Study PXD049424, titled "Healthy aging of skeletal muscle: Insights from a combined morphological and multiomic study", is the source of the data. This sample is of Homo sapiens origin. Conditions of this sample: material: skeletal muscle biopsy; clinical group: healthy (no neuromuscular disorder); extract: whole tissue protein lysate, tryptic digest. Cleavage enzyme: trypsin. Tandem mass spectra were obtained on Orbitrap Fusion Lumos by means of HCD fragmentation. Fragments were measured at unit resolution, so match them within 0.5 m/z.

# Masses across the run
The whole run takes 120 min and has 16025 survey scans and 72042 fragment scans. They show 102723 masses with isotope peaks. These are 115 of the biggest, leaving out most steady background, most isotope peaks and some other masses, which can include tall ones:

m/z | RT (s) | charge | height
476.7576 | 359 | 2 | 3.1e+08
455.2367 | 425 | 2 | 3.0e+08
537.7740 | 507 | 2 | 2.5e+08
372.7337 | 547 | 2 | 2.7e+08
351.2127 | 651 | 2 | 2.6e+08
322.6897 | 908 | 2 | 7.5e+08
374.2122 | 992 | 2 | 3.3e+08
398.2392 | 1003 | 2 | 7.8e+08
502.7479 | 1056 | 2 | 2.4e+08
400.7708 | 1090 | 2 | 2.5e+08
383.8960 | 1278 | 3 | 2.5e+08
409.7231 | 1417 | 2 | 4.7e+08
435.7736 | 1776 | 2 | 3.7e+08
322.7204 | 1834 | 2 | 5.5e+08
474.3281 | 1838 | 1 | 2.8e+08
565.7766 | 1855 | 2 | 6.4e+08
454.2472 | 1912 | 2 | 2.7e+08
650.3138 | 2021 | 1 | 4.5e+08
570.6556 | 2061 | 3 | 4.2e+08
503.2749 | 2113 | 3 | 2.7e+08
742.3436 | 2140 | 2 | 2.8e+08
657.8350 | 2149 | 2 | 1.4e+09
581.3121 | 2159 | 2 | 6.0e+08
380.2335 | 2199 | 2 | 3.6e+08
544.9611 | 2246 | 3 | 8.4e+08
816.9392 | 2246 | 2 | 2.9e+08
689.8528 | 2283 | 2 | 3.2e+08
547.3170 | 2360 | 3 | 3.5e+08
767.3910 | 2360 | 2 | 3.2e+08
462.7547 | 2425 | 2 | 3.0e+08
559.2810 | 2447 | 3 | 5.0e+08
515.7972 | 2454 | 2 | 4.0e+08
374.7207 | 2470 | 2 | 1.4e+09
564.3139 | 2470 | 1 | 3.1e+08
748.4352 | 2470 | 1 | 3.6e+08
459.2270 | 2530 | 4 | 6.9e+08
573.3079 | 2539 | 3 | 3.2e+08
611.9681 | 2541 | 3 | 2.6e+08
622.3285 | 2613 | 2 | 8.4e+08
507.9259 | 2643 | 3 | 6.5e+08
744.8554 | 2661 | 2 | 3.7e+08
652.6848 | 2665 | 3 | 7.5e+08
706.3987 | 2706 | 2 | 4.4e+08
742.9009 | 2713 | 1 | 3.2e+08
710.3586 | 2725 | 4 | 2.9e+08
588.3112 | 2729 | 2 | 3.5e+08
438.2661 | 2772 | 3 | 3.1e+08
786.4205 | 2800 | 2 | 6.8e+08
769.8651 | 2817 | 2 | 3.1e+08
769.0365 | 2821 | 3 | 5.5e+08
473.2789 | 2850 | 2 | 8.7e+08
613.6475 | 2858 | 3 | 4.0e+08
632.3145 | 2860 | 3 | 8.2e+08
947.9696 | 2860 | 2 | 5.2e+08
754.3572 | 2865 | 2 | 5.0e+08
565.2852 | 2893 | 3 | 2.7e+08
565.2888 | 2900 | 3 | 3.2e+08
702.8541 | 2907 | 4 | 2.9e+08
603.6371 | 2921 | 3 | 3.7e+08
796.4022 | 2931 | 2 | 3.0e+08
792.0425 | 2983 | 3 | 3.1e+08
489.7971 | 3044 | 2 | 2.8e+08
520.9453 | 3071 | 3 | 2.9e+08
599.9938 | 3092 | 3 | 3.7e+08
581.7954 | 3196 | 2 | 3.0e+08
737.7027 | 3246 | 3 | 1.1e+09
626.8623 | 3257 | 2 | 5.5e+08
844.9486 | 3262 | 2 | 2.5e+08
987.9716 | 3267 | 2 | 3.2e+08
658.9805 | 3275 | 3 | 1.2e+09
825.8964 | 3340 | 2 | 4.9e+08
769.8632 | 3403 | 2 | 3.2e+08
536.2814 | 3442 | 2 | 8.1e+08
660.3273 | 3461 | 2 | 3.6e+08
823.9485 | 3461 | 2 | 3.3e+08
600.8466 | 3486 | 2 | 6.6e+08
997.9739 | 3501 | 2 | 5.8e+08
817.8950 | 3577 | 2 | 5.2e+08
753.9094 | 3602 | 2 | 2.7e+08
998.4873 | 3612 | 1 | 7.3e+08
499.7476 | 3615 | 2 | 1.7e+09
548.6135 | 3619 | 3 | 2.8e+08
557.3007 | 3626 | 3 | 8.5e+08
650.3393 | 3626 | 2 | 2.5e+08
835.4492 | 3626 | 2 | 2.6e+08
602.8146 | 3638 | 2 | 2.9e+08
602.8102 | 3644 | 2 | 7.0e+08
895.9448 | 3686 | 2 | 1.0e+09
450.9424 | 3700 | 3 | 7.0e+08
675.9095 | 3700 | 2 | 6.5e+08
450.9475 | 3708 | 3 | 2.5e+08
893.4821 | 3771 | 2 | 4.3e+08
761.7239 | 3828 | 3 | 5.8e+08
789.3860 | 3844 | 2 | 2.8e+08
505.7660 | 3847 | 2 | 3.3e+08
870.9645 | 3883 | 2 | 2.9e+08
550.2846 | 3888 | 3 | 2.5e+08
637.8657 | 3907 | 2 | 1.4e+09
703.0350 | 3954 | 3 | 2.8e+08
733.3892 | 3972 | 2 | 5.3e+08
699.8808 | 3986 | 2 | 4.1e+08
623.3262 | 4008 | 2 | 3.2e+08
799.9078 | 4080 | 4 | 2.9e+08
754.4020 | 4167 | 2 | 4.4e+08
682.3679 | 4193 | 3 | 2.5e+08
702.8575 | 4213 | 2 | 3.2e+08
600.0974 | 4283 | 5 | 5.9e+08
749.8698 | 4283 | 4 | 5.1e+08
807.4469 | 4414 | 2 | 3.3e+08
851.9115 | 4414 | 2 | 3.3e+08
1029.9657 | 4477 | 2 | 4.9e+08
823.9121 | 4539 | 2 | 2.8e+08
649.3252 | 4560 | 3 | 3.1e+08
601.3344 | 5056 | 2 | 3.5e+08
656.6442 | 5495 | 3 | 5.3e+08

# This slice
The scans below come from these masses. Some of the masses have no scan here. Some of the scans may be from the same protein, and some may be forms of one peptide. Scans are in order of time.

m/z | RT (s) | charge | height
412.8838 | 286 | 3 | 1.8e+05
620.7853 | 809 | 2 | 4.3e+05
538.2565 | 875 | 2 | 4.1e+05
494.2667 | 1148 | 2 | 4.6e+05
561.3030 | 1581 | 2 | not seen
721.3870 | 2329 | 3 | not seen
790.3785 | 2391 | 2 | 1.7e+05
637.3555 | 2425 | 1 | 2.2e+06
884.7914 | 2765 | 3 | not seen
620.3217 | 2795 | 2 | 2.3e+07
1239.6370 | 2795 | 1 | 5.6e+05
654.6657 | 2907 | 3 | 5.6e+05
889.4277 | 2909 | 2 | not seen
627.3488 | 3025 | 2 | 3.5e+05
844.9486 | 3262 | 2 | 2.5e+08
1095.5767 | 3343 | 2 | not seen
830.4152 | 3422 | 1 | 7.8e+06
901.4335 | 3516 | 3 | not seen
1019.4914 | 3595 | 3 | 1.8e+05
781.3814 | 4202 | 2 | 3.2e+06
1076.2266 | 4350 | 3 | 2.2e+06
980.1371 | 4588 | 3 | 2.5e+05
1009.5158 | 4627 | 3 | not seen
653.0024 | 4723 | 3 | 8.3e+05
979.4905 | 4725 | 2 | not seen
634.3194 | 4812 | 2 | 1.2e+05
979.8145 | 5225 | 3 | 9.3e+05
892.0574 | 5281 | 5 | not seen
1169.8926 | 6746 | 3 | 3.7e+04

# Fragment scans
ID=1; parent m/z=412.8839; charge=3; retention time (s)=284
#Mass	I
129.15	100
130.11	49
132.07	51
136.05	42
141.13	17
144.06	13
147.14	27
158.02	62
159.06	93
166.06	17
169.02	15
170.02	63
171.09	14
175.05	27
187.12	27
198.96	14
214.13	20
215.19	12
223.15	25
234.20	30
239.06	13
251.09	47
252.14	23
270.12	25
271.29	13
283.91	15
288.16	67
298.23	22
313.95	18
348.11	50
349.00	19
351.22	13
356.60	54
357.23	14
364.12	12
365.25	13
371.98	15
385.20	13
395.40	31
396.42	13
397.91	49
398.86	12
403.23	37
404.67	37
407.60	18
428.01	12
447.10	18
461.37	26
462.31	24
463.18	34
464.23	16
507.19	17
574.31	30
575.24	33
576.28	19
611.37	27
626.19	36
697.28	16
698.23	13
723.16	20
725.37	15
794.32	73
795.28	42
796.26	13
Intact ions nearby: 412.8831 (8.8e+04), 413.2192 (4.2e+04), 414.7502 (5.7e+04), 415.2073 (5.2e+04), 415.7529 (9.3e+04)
Peak identities: 147.14 = y1 +K; 234.20 = y2 +S; 348.11 = y4 +GG; 463.18 = y5 +D; 626.19 = y6 +Y; 313.95 = y6^2; 697.28 = y7 +A; 794.32 = y8 +P; 397.91 = y8^2; 158.02 = b2^2 +WK; 611.37 = b5 +KPA; 129.15 = y1-18; 136.05 = Imm-Y; 159.06 = Imm-W; 795.28 = y8 isotope
Putative peptide: WKKPAYDGGSK - 99%
Source protein: Titin (TTN, Q8WZ42)

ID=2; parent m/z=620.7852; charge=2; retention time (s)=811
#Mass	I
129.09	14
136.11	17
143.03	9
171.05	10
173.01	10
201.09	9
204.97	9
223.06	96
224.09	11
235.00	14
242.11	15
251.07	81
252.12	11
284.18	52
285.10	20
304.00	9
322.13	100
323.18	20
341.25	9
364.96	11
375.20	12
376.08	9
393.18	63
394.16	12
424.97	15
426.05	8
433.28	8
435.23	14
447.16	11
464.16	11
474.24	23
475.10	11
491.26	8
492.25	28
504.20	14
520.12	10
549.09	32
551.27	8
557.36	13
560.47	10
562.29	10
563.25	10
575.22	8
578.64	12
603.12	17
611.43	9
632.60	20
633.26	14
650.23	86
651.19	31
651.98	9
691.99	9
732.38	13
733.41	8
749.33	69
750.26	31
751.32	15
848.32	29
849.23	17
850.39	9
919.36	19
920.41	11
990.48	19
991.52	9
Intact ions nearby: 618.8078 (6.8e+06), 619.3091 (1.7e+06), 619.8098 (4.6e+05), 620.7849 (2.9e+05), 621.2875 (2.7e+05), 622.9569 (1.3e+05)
Peak identities: 284.18 = y2 +HK; 435.23 = y3 +C[Trioxidation]; 549.09 = y4 +N; 650.23 = y5 +T; 749.33 = y6 +V; 848.32 = y7 +V; 919.36 = y8 +A; 990.48 = y9 +A; 251.07 = b2 +SY; 322.13 = b3 +A; 393.18 = b4 +A; 492.25 = b5 +V; 129.09 = y1-18; 633.26 = y5-17; 375.20 = b4-18; 474.24 = b5-18; 223.06 = a2; 136.11 = Imm-Y; 394.16 = b4 isotope; 651.19 = y5 isotope; 750.26 = y6 isotope; 849.23 = y7 isotope; 920.41 = y8 isotope; 991.52 = y9 isotope
Putative peptide: SYAAVVTNC[Trioxidation]HK - 90%
Source protein: Titin (TTN, Q8WZ42)

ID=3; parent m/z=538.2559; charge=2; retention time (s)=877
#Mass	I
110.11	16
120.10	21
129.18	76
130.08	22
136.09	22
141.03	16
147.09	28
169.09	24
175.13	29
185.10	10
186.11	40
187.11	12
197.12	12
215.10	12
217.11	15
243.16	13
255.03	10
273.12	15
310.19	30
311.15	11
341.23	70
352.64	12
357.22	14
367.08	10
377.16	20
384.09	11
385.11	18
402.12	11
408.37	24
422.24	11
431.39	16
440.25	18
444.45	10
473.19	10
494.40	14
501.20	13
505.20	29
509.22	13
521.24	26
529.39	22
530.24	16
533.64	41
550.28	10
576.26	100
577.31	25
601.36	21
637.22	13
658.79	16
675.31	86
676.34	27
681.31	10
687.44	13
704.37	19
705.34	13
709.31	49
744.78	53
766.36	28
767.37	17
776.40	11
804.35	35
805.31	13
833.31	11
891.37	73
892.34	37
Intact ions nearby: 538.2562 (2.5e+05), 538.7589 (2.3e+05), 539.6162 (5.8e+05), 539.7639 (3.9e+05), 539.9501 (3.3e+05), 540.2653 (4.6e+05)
Peak identities: 147.09 = y1 +K; 310.19 = y2 +Y; 704.37 = y5 +HQE; 352.64 = y5^2; 833.31 = y6 +E; 243.16 = b2 +[Formyl]-LT; 509.22 = b4 +EH; 637.22 = b5 +Q; 766.36 = b6 +E; 129.18 = y1-18; 422.24 = y3-17; 550.28 = y4-17; 215.10 = a2; 529.39 = parent-18^2; 110.11 = Imm-H; 136.09 = Imm-Y; 767.37 = b6 isotope
Putative peptide: [Formyl]-LTEHQEYK - 75% / LT[Formyl]EHQEYK - 5% / something else - 20%
Source protein: Titin (TTN, Q8WZ42), if the peptide is right

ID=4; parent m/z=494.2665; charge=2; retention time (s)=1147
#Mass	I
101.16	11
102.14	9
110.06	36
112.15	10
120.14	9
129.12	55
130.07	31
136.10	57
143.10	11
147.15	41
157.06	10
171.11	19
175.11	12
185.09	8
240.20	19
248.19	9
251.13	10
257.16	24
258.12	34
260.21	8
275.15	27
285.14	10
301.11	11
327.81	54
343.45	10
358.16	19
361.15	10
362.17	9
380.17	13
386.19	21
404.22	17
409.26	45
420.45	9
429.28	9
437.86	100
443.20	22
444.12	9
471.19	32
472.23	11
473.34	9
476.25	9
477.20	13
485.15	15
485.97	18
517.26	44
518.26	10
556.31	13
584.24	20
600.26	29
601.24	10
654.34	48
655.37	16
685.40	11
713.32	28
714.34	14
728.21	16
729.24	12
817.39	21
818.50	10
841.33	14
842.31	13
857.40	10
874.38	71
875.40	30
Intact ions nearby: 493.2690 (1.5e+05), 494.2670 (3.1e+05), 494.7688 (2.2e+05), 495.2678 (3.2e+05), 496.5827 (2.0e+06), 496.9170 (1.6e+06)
Peak identities: 147.15 = y1 +K; 275.15 = y2 +Q; 404.22 = y3 +E; 517.26 = y4 +L; 654.34 = y5 +H; 327.81 = y5^2; 817.39 = y6 +Y; 409.26 = y6^2; 874.38 = y7 +G; 437.86 = y7^2; 171.11 = b2 +IG; 471.19 = b4 +YH; 584.24 = b5 +L; 713.32 = b6 +E; 841.33 = b7 +Q; 129.12 = y1-18; 257.16 = y2-18; 258.12 = y2-17; 386.19 = y3-18; 857.40 = y7-17; 143.10 = a2; 485.15 = parent-18^2; 110.06 = Imm-H; 136.10 = Imm-Y; 472.23 = b4 isotope; 518.26 = y4 isotope; 655.37 = y5 isotope; 714.34 = b6 isotope; 818.50 = y6 isotope; 875.40 = y7 isotope
Putative peptide: IGYHLEQK - 99%
Source protein: Titin (TTN, Q8WZ42)

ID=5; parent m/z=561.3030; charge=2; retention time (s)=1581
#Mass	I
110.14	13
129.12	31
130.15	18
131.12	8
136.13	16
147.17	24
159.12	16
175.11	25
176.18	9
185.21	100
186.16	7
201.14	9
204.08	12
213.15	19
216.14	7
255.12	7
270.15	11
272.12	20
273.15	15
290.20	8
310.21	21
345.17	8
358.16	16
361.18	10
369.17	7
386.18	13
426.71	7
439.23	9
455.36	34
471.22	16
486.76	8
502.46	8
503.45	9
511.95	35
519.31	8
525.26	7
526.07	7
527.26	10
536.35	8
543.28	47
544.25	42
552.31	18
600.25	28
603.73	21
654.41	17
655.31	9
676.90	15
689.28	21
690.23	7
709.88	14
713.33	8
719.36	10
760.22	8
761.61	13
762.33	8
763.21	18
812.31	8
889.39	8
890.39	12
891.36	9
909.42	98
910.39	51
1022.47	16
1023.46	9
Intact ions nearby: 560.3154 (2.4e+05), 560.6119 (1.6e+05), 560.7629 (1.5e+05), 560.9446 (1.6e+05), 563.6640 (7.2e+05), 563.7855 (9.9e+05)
Peak identities: 147.17 = y1 +K; 310.21 = y2 +Y; 439.23 = y3 +E; 689.28 = y5 +HL; 345.17 = y5^2; 426.71 = y6^2 +Y; 909.42 = y7 +G; 455.36 = y7^2; 1022.47 = y8 +I; 511.95 = y8^2; 213.15 = b2 +VI; 270.15 = b3 +G; 812.31 = b7; 129.12 = y1-18; 185.21 = a2; 110.14 = Imm-H; 136.13 = Imm-Y; 690.23 = y5 isotope; 910.39 = y7 isotope; 1023.46 = y8 isotope
Putative peptide: VIGYHLEYK - 99%
Source protein: Titin (TTN, Q8WZ42)

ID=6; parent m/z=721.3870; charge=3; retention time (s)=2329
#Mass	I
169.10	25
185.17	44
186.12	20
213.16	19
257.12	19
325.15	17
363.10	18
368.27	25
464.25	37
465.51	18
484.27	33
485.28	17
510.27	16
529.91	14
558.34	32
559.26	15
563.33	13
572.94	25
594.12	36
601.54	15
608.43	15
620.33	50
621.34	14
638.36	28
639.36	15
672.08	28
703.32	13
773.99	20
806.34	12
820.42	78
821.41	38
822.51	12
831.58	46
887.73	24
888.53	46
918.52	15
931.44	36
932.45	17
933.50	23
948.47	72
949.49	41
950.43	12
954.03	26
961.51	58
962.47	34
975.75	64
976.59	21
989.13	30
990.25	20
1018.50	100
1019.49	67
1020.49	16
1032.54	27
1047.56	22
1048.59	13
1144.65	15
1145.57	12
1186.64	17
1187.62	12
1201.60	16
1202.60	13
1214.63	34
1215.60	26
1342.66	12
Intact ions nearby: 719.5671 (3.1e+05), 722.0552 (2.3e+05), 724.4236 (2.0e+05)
Peak identities: 363.10 = y3 +SEK; 464.25 = y4 +T; 563.33 = y5 +V; 620.33 = y6 +G; 820.42 = y8 +VT; 948.47 = y9 +Q; 1047.56 = y10 +V; 1144.65 = y11 +P; 572.94 = y11^2; 1201.60 = y12 +G; 601.54 = y12^2; 975.75 = y19^2; 1032.54 = y20^2 +L; 213.16 = b2 +VL; 484.27 = b4 +DR; 638.36 = b6 +PG; 368.27 = b7^2 +P; 961.51 = b9 +PE; 1018.50 = b10 +G; 558.34 = b11^2 +P; 1214.63 = b12 +V; 1342.66 = b13 +Q; 672.08 = b13^2; 703.32 = y7-18; 931.44 = y9-17; 185.17 = a2; 933.50 = a9; 639.36 = b6 isotope; 821.41 = y8 isotope; 932.45 = y9-17 isotope; 949.49 = y9 isotope; 962.47 = b9 isotope; 1019.49 = b10 isotope; 1048.59 = y10 isotope; 1145.57 = y11 isotope; 1202.60 = y12 isotope; 1215.60 = b12 isotope
Putative peptide: VLDRPGPPEGPVQVTGVTSEK - 99%
Source protein: Titin (TTN, Q8WZ42)

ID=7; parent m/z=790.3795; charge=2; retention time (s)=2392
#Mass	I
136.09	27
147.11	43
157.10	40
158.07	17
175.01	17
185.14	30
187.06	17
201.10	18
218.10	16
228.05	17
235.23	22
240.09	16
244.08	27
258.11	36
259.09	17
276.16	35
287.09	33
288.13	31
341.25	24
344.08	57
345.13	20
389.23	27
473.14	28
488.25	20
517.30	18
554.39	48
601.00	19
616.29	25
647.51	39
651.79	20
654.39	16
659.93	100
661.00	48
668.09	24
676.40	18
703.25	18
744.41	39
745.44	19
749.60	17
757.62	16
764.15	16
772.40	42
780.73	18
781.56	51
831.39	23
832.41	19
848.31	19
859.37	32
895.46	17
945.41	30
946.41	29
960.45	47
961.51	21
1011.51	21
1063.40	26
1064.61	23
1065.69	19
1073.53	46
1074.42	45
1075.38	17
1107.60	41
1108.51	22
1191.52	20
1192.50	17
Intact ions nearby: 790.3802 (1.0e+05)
Peak identities: 147.11 = y1 +K; 276.16 = y2 +E; 389.23 = y3 +I; 517.30 = y4 +Q; 616.29 = y5 +V; 744.41 = y6 +K; 859.37 = y7 +D; 960.45 = y8 +T; 1107.60 = y9 +F; 554.39 = y9^2; 647.51 = y11^2 +GE; 158.07 = b1 +[Formyl]-E; 287.09 = b2 +E; 344.08 = b3 +G; 473.14 = b4 +E; 1063.40 = b9; 1191.52 = b10 +Q; 258.11 = y2-18; 703.25 = b6-18; 781.56 = parent-18^2; 745.44 = y6 isotope; 961.51 = y8 isotope; 1108.51 = y9 isotope; 1192.50 = b10 isotope
Putative peptide: [Formyl]-EEGEFTDKVQIEK - 90%
Source protein: Titin (TTN, Q8WZ42)

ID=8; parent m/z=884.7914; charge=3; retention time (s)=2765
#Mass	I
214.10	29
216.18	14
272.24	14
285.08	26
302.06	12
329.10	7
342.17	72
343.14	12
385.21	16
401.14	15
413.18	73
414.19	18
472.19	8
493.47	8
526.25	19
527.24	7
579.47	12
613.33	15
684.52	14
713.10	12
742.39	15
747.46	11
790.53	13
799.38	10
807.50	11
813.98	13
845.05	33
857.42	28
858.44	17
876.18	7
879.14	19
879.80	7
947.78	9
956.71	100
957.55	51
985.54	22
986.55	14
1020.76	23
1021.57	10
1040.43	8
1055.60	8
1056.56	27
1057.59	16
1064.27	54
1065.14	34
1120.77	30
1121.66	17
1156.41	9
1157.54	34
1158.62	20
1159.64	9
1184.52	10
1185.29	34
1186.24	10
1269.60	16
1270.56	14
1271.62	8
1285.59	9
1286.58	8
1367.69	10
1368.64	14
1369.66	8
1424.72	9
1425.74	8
Peak identities: 272.24 = y2 +PR; 385.21 = y3 +L; 742.39 = y6 +EVE; 857.42 = y7 +D; 985.54 = y8 +K; 493.47 = y8^2; 1056.56 = y9 +A; 1157.54 = y10 +T; 579.47 = y10^2; 1367.69 = y12 +PI; 684.52 = y12^2; 1424.72 = y13 +G; 713.10 = y13^2; 956.71 = y18^2; 1064.27 = y20^2 +SK; 1120.77 = y21^2 +I; 747.46 = y21^3; 1156.41 = y22^2 +A; 1184.52 = y23^2 +G; 813.98 = y24^3 +A; 214.10 = b2 +[Formyl]-NA; 285.08 = b3 +A; 342.17 = b4 +G; 413.18 = b5 +A; 526.25 = b6 +I; 1040.43 = b11; 1285.59 = b14 +STG; 799.38 = b17^2 +PIT; 613.33 = y5 or b7; 1020.76 = y19^2 or b21^2; 879.14 = parent-18^3; 414.19 = b5 isotope; 527.24 = b6 isotope; 858.44 = y7 isotope; 986.55 = y8 isotope; 1057.59 = y9 isotope; 1158.62 = y10 isotope; 1286.58 = b14 isotope; 1425.74 = y13 isotope
Putative peptide: [Formyl]-NAAGAISKPSDSTGPITAKDEVELPR - 90%
Source protein: Titin (TTN, Q8WZ42)

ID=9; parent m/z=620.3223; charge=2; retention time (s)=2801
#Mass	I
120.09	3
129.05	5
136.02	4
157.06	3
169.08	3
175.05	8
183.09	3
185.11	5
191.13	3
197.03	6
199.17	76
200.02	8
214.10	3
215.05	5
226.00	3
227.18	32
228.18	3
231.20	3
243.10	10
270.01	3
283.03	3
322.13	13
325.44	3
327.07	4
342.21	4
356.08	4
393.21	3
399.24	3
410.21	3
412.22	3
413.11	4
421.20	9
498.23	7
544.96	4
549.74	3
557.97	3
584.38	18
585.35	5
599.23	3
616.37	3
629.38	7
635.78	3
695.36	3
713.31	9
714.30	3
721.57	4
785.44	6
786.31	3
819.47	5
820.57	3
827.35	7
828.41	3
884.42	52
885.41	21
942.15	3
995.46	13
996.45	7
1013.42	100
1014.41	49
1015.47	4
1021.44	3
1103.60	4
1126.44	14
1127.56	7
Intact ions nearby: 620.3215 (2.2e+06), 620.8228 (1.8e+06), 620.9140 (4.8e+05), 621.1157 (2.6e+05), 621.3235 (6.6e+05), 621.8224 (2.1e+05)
Peak identities: 175.05 = y1 +R; 322.13 = y2 +F; 421.20 = y3 +V; 584.38 = y4 +Y; 713.31 = y5 +E; 827.35 = y6 +N; 884.42 = y7 +G; 1013.42 = y8 +E; 1126.44 = y9 +L; 227.18 = b2 +LL; 356.08 = b3 +E; 413.11 = b4 +G; 819.47 = b7 +NEY; 157.06 = y1-18; 695.36 = y5-18; 995.46 = y8-18; 199.17 = a2; 120.09 = Imm-F; 136.02 = Imm-Y; 585.35 = y4 isotope; 714.30 = y5 isotope; 820.57 = b7 isotope; 828.41 = y6 isotope; 885.41 = y7 isotope; 1014.41 = y8 isotope; 1127.56 = y9 isotope
Putative peptide: LLEGNEYVFR - 99%
Source protein: Titin (TTN, Q8WZ42)

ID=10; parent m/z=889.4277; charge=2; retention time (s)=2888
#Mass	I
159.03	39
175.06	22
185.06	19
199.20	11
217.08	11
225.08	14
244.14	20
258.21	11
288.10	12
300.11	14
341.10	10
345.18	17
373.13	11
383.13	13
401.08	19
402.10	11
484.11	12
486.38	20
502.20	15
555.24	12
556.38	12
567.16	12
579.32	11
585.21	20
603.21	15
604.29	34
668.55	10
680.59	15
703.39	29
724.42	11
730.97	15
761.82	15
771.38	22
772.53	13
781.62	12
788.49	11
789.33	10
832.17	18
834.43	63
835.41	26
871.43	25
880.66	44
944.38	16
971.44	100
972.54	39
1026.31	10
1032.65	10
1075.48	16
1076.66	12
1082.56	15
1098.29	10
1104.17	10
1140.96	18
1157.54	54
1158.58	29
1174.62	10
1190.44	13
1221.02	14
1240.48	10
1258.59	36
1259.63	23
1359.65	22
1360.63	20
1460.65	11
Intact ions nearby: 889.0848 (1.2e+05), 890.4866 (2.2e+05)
Peak identities: 175.06 = y1 +R; 345.18 = y3 +VA; 604.29 = y6 +SAT; 703.39 = y7 +V; 834.43 = y8 +M; 971.44 = y9 +H; 486.38 = y9^2; 1157.54 = y10 +W; 579.32 = y10^2; 1258.59 = y11 +T; 1359.65 = y12 +T; 680.59 = y12^2; 1460.65 = y13 +T; 730.97 = y13^2; 781.62 = y14^2 +T; 832.17 = y15^2 +T; 217.08 = b2 +DT; 944.38 = b8; 1075.48 = b9 +M; 1174.62 = b10 +V; 300.11 = b3-18; 401.08 = b4-18; 502.20 = b5-18; 603.21 = b6-18; 880.66 = parent-18^2; 159.03 = Imm-W; 835.41 = y8 isotope; 972.54 = y9 isotope; 1076.66 = b9 isotope; 1158.58 = y10 isotope; 1259.63 = y11 isotope; 1360.63 = y12 isotope
Putative peptide: DTTTTTWHMVSATVAR - 99%
Source protein: Titin (TTN, Q8WZ42)

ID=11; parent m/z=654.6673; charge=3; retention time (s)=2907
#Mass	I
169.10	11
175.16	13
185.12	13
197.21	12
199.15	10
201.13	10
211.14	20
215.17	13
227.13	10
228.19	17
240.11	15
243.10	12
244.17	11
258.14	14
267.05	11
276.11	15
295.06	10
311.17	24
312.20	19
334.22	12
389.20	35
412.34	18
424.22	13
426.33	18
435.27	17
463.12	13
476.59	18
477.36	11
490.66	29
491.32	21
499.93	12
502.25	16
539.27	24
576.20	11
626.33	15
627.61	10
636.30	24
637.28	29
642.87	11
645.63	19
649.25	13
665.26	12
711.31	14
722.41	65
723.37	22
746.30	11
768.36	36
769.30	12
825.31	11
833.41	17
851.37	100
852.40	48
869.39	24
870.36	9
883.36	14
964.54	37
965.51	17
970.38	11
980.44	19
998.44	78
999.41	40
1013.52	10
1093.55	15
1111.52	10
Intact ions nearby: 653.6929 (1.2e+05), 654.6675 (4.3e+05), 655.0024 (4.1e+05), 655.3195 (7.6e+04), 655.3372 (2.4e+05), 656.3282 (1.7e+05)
Peak identities: 276.11 = y2 +EK; 389.20 = y3 +L; 502.25 = y4 +I; 665.26 = y5 +Y; 722.41 = y6 +G; 851.37 = y7 +E; 964.54 = y8 +I; 1093.55 = y9 +E; 228.19 = b2 +AR; 424.22 = b4 +PV; 539.27 = b5 +D; 711.31 = b7 +DG; 768.36 = b8 +G; 869.39 = b9 +T; 435.27 = b9^2; 998.44 = b10 +E; 499.93 = b10^2; 1111.52 = b11 +I; 649.25 = b13^2 +EG; 258.14 = y2-18; 833.41 = y7-18; 211.14 = b2-17; 636.30 = b6-18; 637.28 = b6-17; 980.44 = b10-18; 426.33 = y7^2 or b9-18^2; 626.33 = y11^2 or a6; 723.37 = y6 isotope; 769.30 = b8 isotope; 852.40 = y7 isotope; 870.36 = b9 isotope; 965.51 = y8 isotope; 999.41 = b10 isotope
Putative peptide: ARPVDDGGTEIEGYILEK - 99%
Source protein: Titin (TTN, Q8WZ42)

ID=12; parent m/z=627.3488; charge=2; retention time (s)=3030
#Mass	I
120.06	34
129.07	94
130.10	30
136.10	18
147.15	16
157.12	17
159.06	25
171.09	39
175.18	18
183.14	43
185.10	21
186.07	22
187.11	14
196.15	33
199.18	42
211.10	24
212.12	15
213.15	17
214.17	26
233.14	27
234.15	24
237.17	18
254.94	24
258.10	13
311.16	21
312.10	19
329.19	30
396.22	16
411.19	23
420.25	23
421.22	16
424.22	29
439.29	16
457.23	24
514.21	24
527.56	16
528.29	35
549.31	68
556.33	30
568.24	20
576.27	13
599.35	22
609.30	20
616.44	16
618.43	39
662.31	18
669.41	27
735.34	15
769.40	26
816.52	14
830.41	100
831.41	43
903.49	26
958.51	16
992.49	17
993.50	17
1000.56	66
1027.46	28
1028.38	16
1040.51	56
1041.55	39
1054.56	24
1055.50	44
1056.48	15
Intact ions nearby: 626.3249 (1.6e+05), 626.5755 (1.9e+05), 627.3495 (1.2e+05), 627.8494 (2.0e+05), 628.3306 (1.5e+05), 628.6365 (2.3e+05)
Peak identities: 147.15 = y1 +K; 234.15 = y2 +S; 420.25 = y3 +W; 830.41 = y7; 1040.51 = y9 +PI; 214.17 = b2 +[Formyl]-GK; 311.16 = b3 +P; 424.22 = b4 +I; 735.34 = b7 +PDV; 129.07 = y1-18; 196.15 = b2-18; 816.52 = b8-18; 186.07 = a2; 396.22 = a4; 992.49 = a9; 159.06 = Imm-W; 831.41 = y7 isotope; 1041.55 = y9 isotope
Putative peptide: [Formyl]-GKPIPDVVWSK - 55% / GK[Formyl]PIPDVVWSK - 30% / something else - 15%
Source protein: Titin (TTN, Q8WZ42)

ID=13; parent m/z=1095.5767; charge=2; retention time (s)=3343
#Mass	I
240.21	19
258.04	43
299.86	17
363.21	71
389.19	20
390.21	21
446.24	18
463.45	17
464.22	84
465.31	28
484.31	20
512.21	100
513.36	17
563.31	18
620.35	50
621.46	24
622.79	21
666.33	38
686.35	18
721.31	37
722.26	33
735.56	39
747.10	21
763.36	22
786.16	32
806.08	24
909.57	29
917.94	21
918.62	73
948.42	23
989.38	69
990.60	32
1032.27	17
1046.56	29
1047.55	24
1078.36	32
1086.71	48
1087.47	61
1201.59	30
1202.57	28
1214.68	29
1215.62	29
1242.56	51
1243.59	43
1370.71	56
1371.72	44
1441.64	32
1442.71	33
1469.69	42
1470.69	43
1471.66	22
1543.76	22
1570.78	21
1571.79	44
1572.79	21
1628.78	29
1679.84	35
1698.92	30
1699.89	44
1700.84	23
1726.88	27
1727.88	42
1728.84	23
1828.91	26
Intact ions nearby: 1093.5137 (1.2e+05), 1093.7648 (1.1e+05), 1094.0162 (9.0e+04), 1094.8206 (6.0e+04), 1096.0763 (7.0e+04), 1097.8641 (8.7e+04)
Compared with scan 6, the neutral mass is about 28.00 Da heavier. Recurring here: that scan's y3, y4, y5, y6, y9, y10, y12 and y20^2. Shifted by that mass: scan 6's b4 to 512.21, b6 to 666.33, b9 to 989.38, b10 to 1046.56, b12 to 1242.56.
Peak identities: 363.21 = y3 +SEK; 464.22 = y4 +T; 563.31 = y5 +V; 620.35 = y6 +G; 721.31 = y7 +T; 948.42 = y9 +QV; 1047.55 = y10 +V; 1201.59 = y12 +GP; 917.94 = y18^2; 1032.27 = y20^2 +LD; 512.21 = b4; 666.33 = b6 +PG; 763.36 = b7 +P; 989.38 = b9 +PE; 1046.56 = b10 +G; 1242.56 = b12 +PV; 1370.71 = b13 +Q; 1469.69 = b14 +V; 735.56 = b14^2; 1570.78 = b15 +T; 786.16 = b15^2; 1726.88 = b17 +GV; 446.24 = y4-18; 484.31 = a4; 1086.71 = parent-18^2; 1087.47 = parent-17^2; 465.31 = y4 isotope; 513.36 = b4 isotope; 621.46 = y6 isotope; 1202.57 = y12 isotope; 1243.59 = b12 isotope; 1371.72 = b13 isotope; 1470.69 = b14 isotope
Putative peptide: [Formyl]-VLDRPGPPEGPVQVTGVTSEK - 70% / something else - 30%
Source protein: Titin (TTN, Q8WZ42), if the peptide is right

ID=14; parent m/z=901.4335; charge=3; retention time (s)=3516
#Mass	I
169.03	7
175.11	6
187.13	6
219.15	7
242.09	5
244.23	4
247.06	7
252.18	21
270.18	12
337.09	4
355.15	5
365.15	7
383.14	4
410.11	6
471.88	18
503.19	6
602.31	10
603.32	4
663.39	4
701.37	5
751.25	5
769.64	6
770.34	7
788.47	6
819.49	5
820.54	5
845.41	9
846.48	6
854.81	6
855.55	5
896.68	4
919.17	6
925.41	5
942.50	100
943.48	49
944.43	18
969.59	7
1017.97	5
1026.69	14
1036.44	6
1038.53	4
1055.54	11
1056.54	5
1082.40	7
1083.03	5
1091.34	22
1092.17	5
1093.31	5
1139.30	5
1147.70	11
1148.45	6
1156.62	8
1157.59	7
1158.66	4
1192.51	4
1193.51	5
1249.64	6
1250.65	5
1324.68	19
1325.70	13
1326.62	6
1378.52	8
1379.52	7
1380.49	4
Peak identities: 175.11 = y1 +R; 503.19 = y4 +AQE; 252.18 = y4^2; 602.31 = y5 +V; 701.37 = y6 +V; 788.47 = y7 +S; 845.41 = y8 +G; 942.50 = y9 +P; 471.88 = y9^2; 1055.54 = y10 +L; 1156.62 = y11 +T; 1324.68 = y13 +PA; 1036.44 = b7; 1192.51 = b9 +GV; 1378.52 = b11 +GE; 770.34 = y7-18; 925.41 = y9-17; 1038.53 = y10-17; 1091.34 = y22^2 or b20-18^2; 603.32 = y5 isotope; 846.48 = y8 isotope; 943.48 = y9 isotope; 1056.54 = y10 isotope; 1157.59 = y11 isotope; 1325.70 = y13 isotope; 1379.52 = b11 isotope
Putative peptide: IC[Glutathione]AINSEGVGEPATLPGSVVAQER - 80% / something else - 20%
Source protein: Titin (TTN, Q8WZ42), if the peptide is right

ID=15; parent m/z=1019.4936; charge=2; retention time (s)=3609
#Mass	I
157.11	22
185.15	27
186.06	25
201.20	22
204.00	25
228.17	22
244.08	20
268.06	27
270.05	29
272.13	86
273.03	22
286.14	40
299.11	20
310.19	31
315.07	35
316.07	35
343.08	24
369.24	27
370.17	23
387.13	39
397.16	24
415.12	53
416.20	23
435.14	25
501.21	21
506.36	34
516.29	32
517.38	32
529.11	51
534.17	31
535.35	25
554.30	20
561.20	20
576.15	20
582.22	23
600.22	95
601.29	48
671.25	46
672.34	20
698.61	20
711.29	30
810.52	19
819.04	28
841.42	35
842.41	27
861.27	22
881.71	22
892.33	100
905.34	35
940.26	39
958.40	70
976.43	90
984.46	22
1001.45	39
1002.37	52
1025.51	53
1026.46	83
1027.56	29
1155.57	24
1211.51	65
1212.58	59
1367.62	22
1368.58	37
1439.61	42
Peak identities: 310.19 = y2 +YK; 841.42 = y7; 1025.51 = y9 +PS; 1211.51 = y11 +GE; 1367.62 = y13 +GV; 286.14 = b3 +[Formyl]-VSA; 415.12 = b4 +E; 529.11 = b5 +N; 600.22 = b6 +A; 671.25 = b7 +A; 554.30 = y4-18; 268.06 = b3-18; 397.16 = b4-18; 582.22 = b6-18; 711.29 = b8-17; 387.13 = a4; 501.21 = a5; 601.29 = b6 isotope; 672.34 = b7 isotope; 1212.58 = y11 isotope
Putative peptide: [Formyl]-VSAENAAGVGEPSPATVYYK - 40% / something else - 60%
Source protein: Titin (TTN, Q8WZ42), if the peptide is right

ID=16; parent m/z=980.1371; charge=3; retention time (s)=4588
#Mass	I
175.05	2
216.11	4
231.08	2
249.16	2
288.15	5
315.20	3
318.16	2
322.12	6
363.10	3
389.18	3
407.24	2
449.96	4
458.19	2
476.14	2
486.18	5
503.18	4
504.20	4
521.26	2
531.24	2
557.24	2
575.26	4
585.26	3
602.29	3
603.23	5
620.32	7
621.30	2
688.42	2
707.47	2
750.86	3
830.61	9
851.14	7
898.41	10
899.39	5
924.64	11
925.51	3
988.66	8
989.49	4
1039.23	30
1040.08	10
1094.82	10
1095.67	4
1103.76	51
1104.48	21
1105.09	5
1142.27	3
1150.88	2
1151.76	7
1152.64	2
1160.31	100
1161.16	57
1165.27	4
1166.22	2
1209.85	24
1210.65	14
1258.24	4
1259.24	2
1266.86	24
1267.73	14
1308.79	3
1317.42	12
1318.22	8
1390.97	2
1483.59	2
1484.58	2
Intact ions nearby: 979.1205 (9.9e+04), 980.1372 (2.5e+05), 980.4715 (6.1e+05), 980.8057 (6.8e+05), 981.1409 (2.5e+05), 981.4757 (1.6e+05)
Peak identities: 175.05 = y1 +R; 322.12 = y2 +F; 898.41 = y6; 707.47 = y11^2; 750.86 = y12^2 +S; 851.14 = y14^2 +TV; 924.64 = y15^2 +F; 988.66 = y16^2 +Q; 1039.23 = y17^2 +T; 1103.76 = y18^2 +E; 1160.31 = y19^2 +I; 1209.85 = y20^2 +V; 1266.86 = y21^2 +N; 1317.42 = y22^2 +T; 407.24 = b4; 521.26 = b5 +N; 620.32 = b6 +V; 288.15 = b3-18; 389.18 = b4-18; 503.18 = b5-18; 504.20 = b5-17; 602.29 = b6-18; 603.23 = b6-17; 1094.82 = y18-18^2 or y18-17^2; 621.30 = b6 isotope; 899.39 = y6 isotope
Putative peptide: ASFTNVIETQFTVSGLTEDQRYEFR - 90%
Source protein: Titin (TTN, Q8WZ42)

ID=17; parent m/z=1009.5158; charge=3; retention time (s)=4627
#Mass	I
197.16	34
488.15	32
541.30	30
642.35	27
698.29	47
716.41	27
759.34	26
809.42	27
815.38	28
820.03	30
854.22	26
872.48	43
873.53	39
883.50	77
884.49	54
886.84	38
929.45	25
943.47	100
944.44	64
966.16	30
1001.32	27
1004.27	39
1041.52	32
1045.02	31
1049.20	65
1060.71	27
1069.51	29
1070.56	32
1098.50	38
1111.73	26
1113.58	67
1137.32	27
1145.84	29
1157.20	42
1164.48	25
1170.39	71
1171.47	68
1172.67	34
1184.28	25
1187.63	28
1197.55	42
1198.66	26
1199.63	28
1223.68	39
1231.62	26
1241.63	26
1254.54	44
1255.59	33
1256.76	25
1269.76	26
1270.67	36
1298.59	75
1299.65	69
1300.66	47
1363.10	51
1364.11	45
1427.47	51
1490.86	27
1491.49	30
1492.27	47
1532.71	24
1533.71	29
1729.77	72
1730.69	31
Peak identities: -
Putative peptide: no reliable match

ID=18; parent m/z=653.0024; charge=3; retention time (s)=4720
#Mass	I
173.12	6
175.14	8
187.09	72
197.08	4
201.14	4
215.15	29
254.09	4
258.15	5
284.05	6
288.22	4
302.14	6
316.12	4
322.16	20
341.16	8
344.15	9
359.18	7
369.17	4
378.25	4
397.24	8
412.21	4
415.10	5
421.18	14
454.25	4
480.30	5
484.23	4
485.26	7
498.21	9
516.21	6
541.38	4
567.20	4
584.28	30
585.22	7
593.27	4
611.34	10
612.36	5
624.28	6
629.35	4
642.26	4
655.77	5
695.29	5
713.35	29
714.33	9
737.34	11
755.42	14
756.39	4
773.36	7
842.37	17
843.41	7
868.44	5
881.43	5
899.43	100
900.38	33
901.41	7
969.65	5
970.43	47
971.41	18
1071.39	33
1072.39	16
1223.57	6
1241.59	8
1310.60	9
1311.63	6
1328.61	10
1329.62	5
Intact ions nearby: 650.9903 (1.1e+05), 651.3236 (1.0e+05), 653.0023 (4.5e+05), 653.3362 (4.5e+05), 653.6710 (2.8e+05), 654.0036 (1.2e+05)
Peak identities: 175.14 = y1 +R; 322.16 = y2 +F; 421.18 = y3 +V; 584.28 = y4 +Y; 713.35 = y5 +E; 842.37 = y6 +E; 899.43 = y7 +G; 970.43 = y8 +A; 1071.39 = y9 +T; 1241.59 = y11 +GL; 1328.61 = y12 +S; 215.15 = b2 +TL; 344.15 = b3 +E; 415.10 = b4 +A; 516.21 = b5 +T; 629.35 = b6 +I; 773.36 = b8 +SG; 695.29 = y5-18; 881.43 = y7-18; 1223.57 = y11-18; 1310.60 = y12-18; 655.77 = y12-18^2; 197.08 = b2-18; 397.24 = b4-18; 498.21 = b5-18; 611.34 = b6-18; 755.42 = b8-18; 868.44 = b9-18; 485.26 = b10-18^2; 187.09 = a2; 316.12 = a3; 585.22 = y4 isotope; 612.36 = b6-18 isotope; 714.33 = y5 isotope; 756.39 = b8-18 isotope; 843.41 = y6 isotope; 900.38 = y7 isotope; 971.41 = y8 isotope; 1072.39 = y9 isotope; 1329.62 = y12 isotope
Putative peptide: TLEATISGLTAGEEYVFR - 99%
Source protein: Titin (TTN, Q8WZ42)

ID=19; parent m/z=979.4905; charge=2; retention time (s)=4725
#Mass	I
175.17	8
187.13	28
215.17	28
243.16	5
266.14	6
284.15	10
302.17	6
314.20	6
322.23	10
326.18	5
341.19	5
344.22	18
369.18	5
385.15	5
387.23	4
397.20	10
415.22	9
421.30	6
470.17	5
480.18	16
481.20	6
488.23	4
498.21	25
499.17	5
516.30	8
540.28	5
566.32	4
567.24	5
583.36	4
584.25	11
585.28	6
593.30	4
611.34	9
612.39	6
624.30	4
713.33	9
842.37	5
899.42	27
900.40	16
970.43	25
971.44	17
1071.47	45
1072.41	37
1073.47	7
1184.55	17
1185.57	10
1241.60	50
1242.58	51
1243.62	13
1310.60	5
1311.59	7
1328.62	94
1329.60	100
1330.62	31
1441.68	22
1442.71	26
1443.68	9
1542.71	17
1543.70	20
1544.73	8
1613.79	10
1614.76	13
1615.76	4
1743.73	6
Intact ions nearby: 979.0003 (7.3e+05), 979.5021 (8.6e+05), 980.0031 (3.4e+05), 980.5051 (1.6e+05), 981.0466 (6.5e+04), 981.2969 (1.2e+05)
Peak identities: 175.17 = y1 +R; 322.23 = y2 +F; 421.30 = y3 +V; 584.25 = y4 +Y; 713.33 = y5 +E; 842.37 = y6 +E; 899.42 = y7 +G; 970.43 = y8 +A; 1071.47 = y9 +T; 1184.55 = y10 +L; 593.30 = y10^2; 1241.60 = y11 +G; 1328.62 = y12 +S; 1441.68 = y13 +I; 1542.71 = y14 +T; 1613.79 = y15 +A; 215.17 = b2 +TL; 344.22 = b3 +E; 415.22 = b4 +A; 516.30 = b5 +T; 566.32 = y4-18; 567.24 = y4-17; 1310.60 = y12-18; 1311.59 = y12-17; 326.18 = b3-18; 397.20 = b4-18; 498.21 = b5-18; 611.34 = b6-18; 187.13 = a2; 387.23 = a4; 488.23 = a5; 900.40 = y7 isotope; 971.44 = y8 isotope; 1072.41 = y9 isotope; 1185.57 = y10 isotope; 1543.70 = y14 isotope
Putative peptide: TLEATISGLTAGEEYVFR as its M+1 isotope - 30% / something else - 70%
Source protein: Titin (TTN, Q8WZ42), if the peptide is right

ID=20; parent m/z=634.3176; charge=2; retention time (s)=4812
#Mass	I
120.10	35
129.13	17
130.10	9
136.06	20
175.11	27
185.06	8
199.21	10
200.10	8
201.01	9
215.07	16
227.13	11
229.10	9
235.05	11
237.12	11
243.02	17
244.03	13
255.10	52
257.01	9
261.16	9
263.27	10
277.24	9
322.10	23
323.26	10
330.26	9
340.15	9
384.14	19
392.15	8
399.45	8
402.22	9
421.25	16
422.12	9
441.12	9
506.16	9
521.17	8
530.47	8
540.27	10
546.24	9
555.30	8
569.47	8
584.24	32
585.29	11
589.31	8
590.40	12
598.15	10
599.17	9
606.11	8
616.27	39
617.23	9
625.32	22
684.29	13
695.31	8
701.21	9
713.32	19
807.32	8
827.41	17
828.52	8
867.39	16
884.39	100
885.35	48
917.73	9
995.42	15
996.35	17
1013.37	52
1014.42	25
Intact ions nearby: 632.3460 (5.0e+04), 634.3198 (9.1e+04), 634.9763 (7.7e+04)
Compared with scan 9, the neutral mass is about 27.99 Da heavier. Recurring here: scan 9's y1, y2, y3, y4, y5, y6, y7 and y8. Shifted by that mass: that scan's b2 to 255.10, b3 to 384.14, b4 to 441.12.
Peak identities: 175.11 = y1 +R; 322.10 = y2 +F; 421.25 = y3 +V; 584.24 = y4 +Y; 713.32 = y5 +E; 827.41 = y6 +N; 884.39 = y7 +G; 1013.37 = y8 +E; 255.10 = b2 +[Formyl]-LL; 384.14 = b3 +E; 441.12 = b4 +G; 555.30 = b5 +N; 684.29 = b6 +E; 695.31 = y5-18; 867.39 = y7-17; 995.42 = y8-18; 237.12 = b2-18; 227.13 = a2; 625.32 = parent-18^2; 120.10 = Imm-F; 136.06 = Imm-Y; 585.29 = y4 isotope; 828.52 = y6 isotope; 885.35 = y7 isotope; 1014.42 = y8 isotope
Putative peptide: [Formyl]-LLEGNEYVFR - 85% / something else - 15%
Source protein: Titin (TTN, Q8WZ42)

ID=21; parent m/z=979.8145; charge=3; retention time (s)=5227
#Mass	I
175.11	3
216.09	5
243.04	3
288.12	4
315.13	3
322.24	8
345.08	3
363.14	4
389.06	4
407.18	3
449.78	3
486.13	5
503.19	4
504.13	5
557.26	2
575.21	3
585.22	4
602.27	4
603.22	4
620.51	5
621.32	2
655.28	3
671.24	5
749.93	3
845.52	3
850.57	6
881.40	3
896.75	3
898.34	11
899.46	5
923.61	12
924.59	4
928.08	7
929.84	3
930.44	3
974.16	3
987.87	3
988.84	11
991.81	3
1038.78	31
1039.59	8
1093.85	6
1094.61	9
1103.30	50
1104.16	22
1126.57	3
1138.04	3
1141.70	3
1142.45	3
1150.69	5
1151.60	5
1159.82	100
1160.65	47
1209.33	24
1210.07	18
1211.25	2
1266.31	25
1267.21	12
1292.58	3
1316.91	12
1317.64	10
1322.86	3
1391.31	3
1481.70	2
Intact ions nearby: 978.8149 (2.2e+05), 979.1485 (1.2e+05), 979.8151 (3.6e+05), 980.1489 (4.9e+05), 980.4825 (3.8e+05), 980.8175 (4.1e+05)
Peak identities: 175.11 = y1 +R; 322.24 = y2 +F; 449.78 = y6^2; 749.93 = y12^2; 923.61 = y15^2 +FTV; 1038.78 = y17^2 +TE; 1103.30 = y18^2 +E; 1159.82 = y19^2 +L; 1209.33 = y20^2 +V; 1266.31 = y21^2 +N; 1316.91 = y22^2 +T; 407.18 = b4; 881.40 = y6-17; 1481.70 = y12-17; 288.12 = b3-18; 503.19 = b5-18; 504.13 = b5-17; 602.27 = b6-18; 603.22 = b6-17; 898.34 = y6 or b17^2
Putative peptide: ASFTNVLETEFTVSGLVEDQRYEFR - 99%
Source protein: Titin (TTN, Q8WZ42)

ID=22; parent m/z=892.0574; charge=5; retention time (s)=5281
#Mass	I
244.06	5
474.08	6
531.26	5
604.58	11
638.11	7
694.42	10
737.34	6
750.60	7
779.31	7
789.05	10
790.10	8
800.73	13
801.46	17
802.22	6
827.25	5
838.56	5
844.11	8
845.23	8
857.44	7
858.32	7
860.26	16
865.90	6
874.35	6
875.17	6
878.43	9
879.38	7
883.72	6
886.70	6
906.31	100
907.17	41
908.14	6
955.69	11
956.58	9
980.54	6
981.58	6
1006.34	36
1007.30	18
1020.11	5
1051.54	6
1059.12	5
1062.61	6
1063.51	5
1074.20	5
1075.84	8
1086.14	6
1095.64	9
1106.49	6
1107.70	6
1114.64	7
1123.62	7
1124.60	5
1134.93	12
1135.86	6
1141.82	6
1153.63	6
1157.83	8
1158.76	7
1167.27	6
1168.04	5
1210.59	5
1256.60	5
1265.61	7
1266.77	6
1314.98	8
Peak identities: 801.46 = y15^2; 906.31 = y17^2 +PI; 955.69 = y18^2 +V; 1006.34 = y19^2 +T; 1134.93 = y22^2 +GSI; 865.90 = b13^2; 1123.62 = b19^2; 1167.27 = b20^2 +S
Putative peptide: EASKEDVGTYELC[Glutathione]VSNSAGSITVPITIIVLDRPGPPGPIR - 30% / something else - 70%
Source protein: Titin (TTN, Q8WZ42), if the peptide is right

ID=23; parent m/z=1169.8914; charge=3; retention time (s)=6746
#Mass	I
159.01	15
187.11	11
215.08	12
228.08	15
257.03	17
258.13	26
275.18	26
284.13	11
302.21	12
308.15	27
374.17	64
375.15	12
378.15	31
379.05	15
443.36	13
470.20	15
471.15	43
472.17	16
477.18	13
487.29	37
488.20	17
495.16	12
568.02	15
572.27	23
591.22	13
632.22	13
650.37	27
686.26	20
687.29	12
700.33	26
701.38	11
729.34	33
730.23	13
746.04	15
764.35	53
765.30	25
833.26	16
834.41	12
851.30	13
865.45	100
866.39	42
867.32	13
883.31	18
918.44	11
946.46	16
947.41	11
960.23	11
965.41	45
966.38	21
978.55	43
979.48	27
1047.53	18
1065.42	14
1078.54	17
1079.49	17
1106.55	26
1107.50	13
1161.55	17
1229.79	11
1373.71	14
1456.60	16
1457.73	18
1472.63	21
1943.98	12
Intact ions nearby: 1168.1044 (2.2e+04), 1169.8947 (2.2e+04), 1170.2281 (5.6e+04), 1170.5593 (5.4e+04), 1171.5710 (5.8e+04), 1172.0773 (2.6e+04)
Peak identities: 275.18 = y2 +QK; 374.17 = y3 +V; 487.29 = y4 +I; 650.37 = y5 +Y; 865.45 = y7 +TN; 978.55 = y8 +I; 1106.55 = y9 +Q; 686.26 = y12^2 +GGC[Trioxidation]; 378.15 = b3 +FDD; 477.18 = b4 +V; 851.30 = b8; 1065.42 = b10 +IT; 258.13 = y2-17; 470.20 = y4-17; 833.26 = b8-18; 946.46 = b9-18; 1047.53 = b10-18; 764.35 = y6 or b7; 1472.63 = y13 or y26^2; 159.01 = Imm-W; 375.15 = y3 isotope; 866.39 = y7 isotope; 947.41 = b9-18 isotope; 979.48 = y8 isotope; 1107.50 = y9 isotope
Putative peptide: FDDVSAESITLSWNPPLYTGGC[Trioxidation]QITNYIVQK - 35% / something else - 65%
Source protein: Titin (TTN, Q8WZ42), if the peptide is right

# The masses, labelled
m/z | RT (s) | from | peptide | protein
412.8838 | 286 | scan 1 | WKKPAYDGGSK | TTN
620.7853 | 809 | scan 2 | SYAAVVTNC[Trioxidation]HK | TTN
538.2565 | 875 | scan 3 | [Formyl]-LTEHQEYK (uncertain) | TTN, if the peptide is right
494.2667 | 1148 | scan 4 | IGYHLEQK | TTN
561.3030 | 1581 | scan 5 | VIGYHLEYK | TTN
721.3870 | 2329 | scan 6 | VLDRPGPPEGPVQVTGVTSEK | TTN
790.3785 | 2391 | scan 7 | [Formyl]-EEGEFTDKVQIEK | TTN
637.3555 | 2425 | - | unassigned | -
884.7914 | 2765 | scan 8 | [Formyl]-NAAGAISKPSDSTGPITAKDEVELPR | TTN
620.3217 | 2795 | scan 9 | LLEGNEYVFR | TTN
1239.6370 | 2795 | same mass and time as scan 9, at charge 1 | LLEGNEYVFR | TTN
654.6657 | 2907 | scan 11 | ARPVDDGGTEIEGYILEK | TTN
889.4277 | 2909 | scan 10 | DTTTTTWHMVSATVAR | TTN
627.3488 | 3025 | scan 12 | [Formyl]-GKPIPDVVWSK (site uncertain) | TTN
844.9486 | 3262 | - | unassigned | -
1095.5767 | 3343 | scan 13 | [Formyl]-VLDRPGPPEGPVQVTGVTSEK (uncertain) | TTN, if the peptide is right
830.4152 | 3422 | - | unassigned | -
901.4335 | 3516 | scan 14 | IC[Glutathione]AINSEGVGEPATLPGSVVAQER (uncertain) | TTN, if the peptide is right
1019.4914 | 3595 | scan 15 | [Formyl]-VSAENAAGVGEPSPATVYYK (only a guess) | TTN, if the peptide is right
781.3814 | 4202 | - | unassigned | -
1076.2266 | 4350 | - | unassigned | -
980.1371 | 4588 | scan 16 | ASFTNVIETQFTVSGLTEDQRYEFR | TTN
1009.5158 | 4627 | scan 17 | unassigned | -
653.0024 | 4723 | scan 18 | TLEATISGLTAGEEYVFR | TTN
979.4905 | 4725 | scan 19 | TLEATISGLTAGEEYVFR as its M+1 isotope (only a guess) | TTN, if the peptide is right
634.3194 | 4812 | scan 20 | [Formyl]-LLEGNEYVFR | TTN
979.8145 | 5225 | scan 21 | ASFTNVLETEFTVSGLVEDQRYEFR | TTN
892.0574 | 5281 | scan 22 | EASKEDVGTYELC[Glutathione]VSNSAGSITVPITIIVLDRPGPPGPIR (only a guess) | TTN, if the peptide is right
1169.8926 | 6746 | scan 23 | FDDVSAESITLSWNPPLYTGGC[Trioxidation]QITNYIVQK (only a guess) | TTN, if the peptide is right

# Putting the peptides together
- Scans 1, 2, 4, 5, 6, 7, 8, 9, 10, 11, 12, 16, 18, 20 and 21: 14 peptides of Titin (TTN, Q8WZ42). These scans cover residues 24006-24016, 24497-24521, 24526-24551, 24642-24662, 24710-24719, 24988-25000, 25373-25388, 25464-25471, 25550-25560, 25579-25603, 25660-25670, 25850-25867, 26277-26294 and 26545-26553 of its 34350 residues. Scans 3, 13, 14, 15, 19, 22 and 23 may belong here too.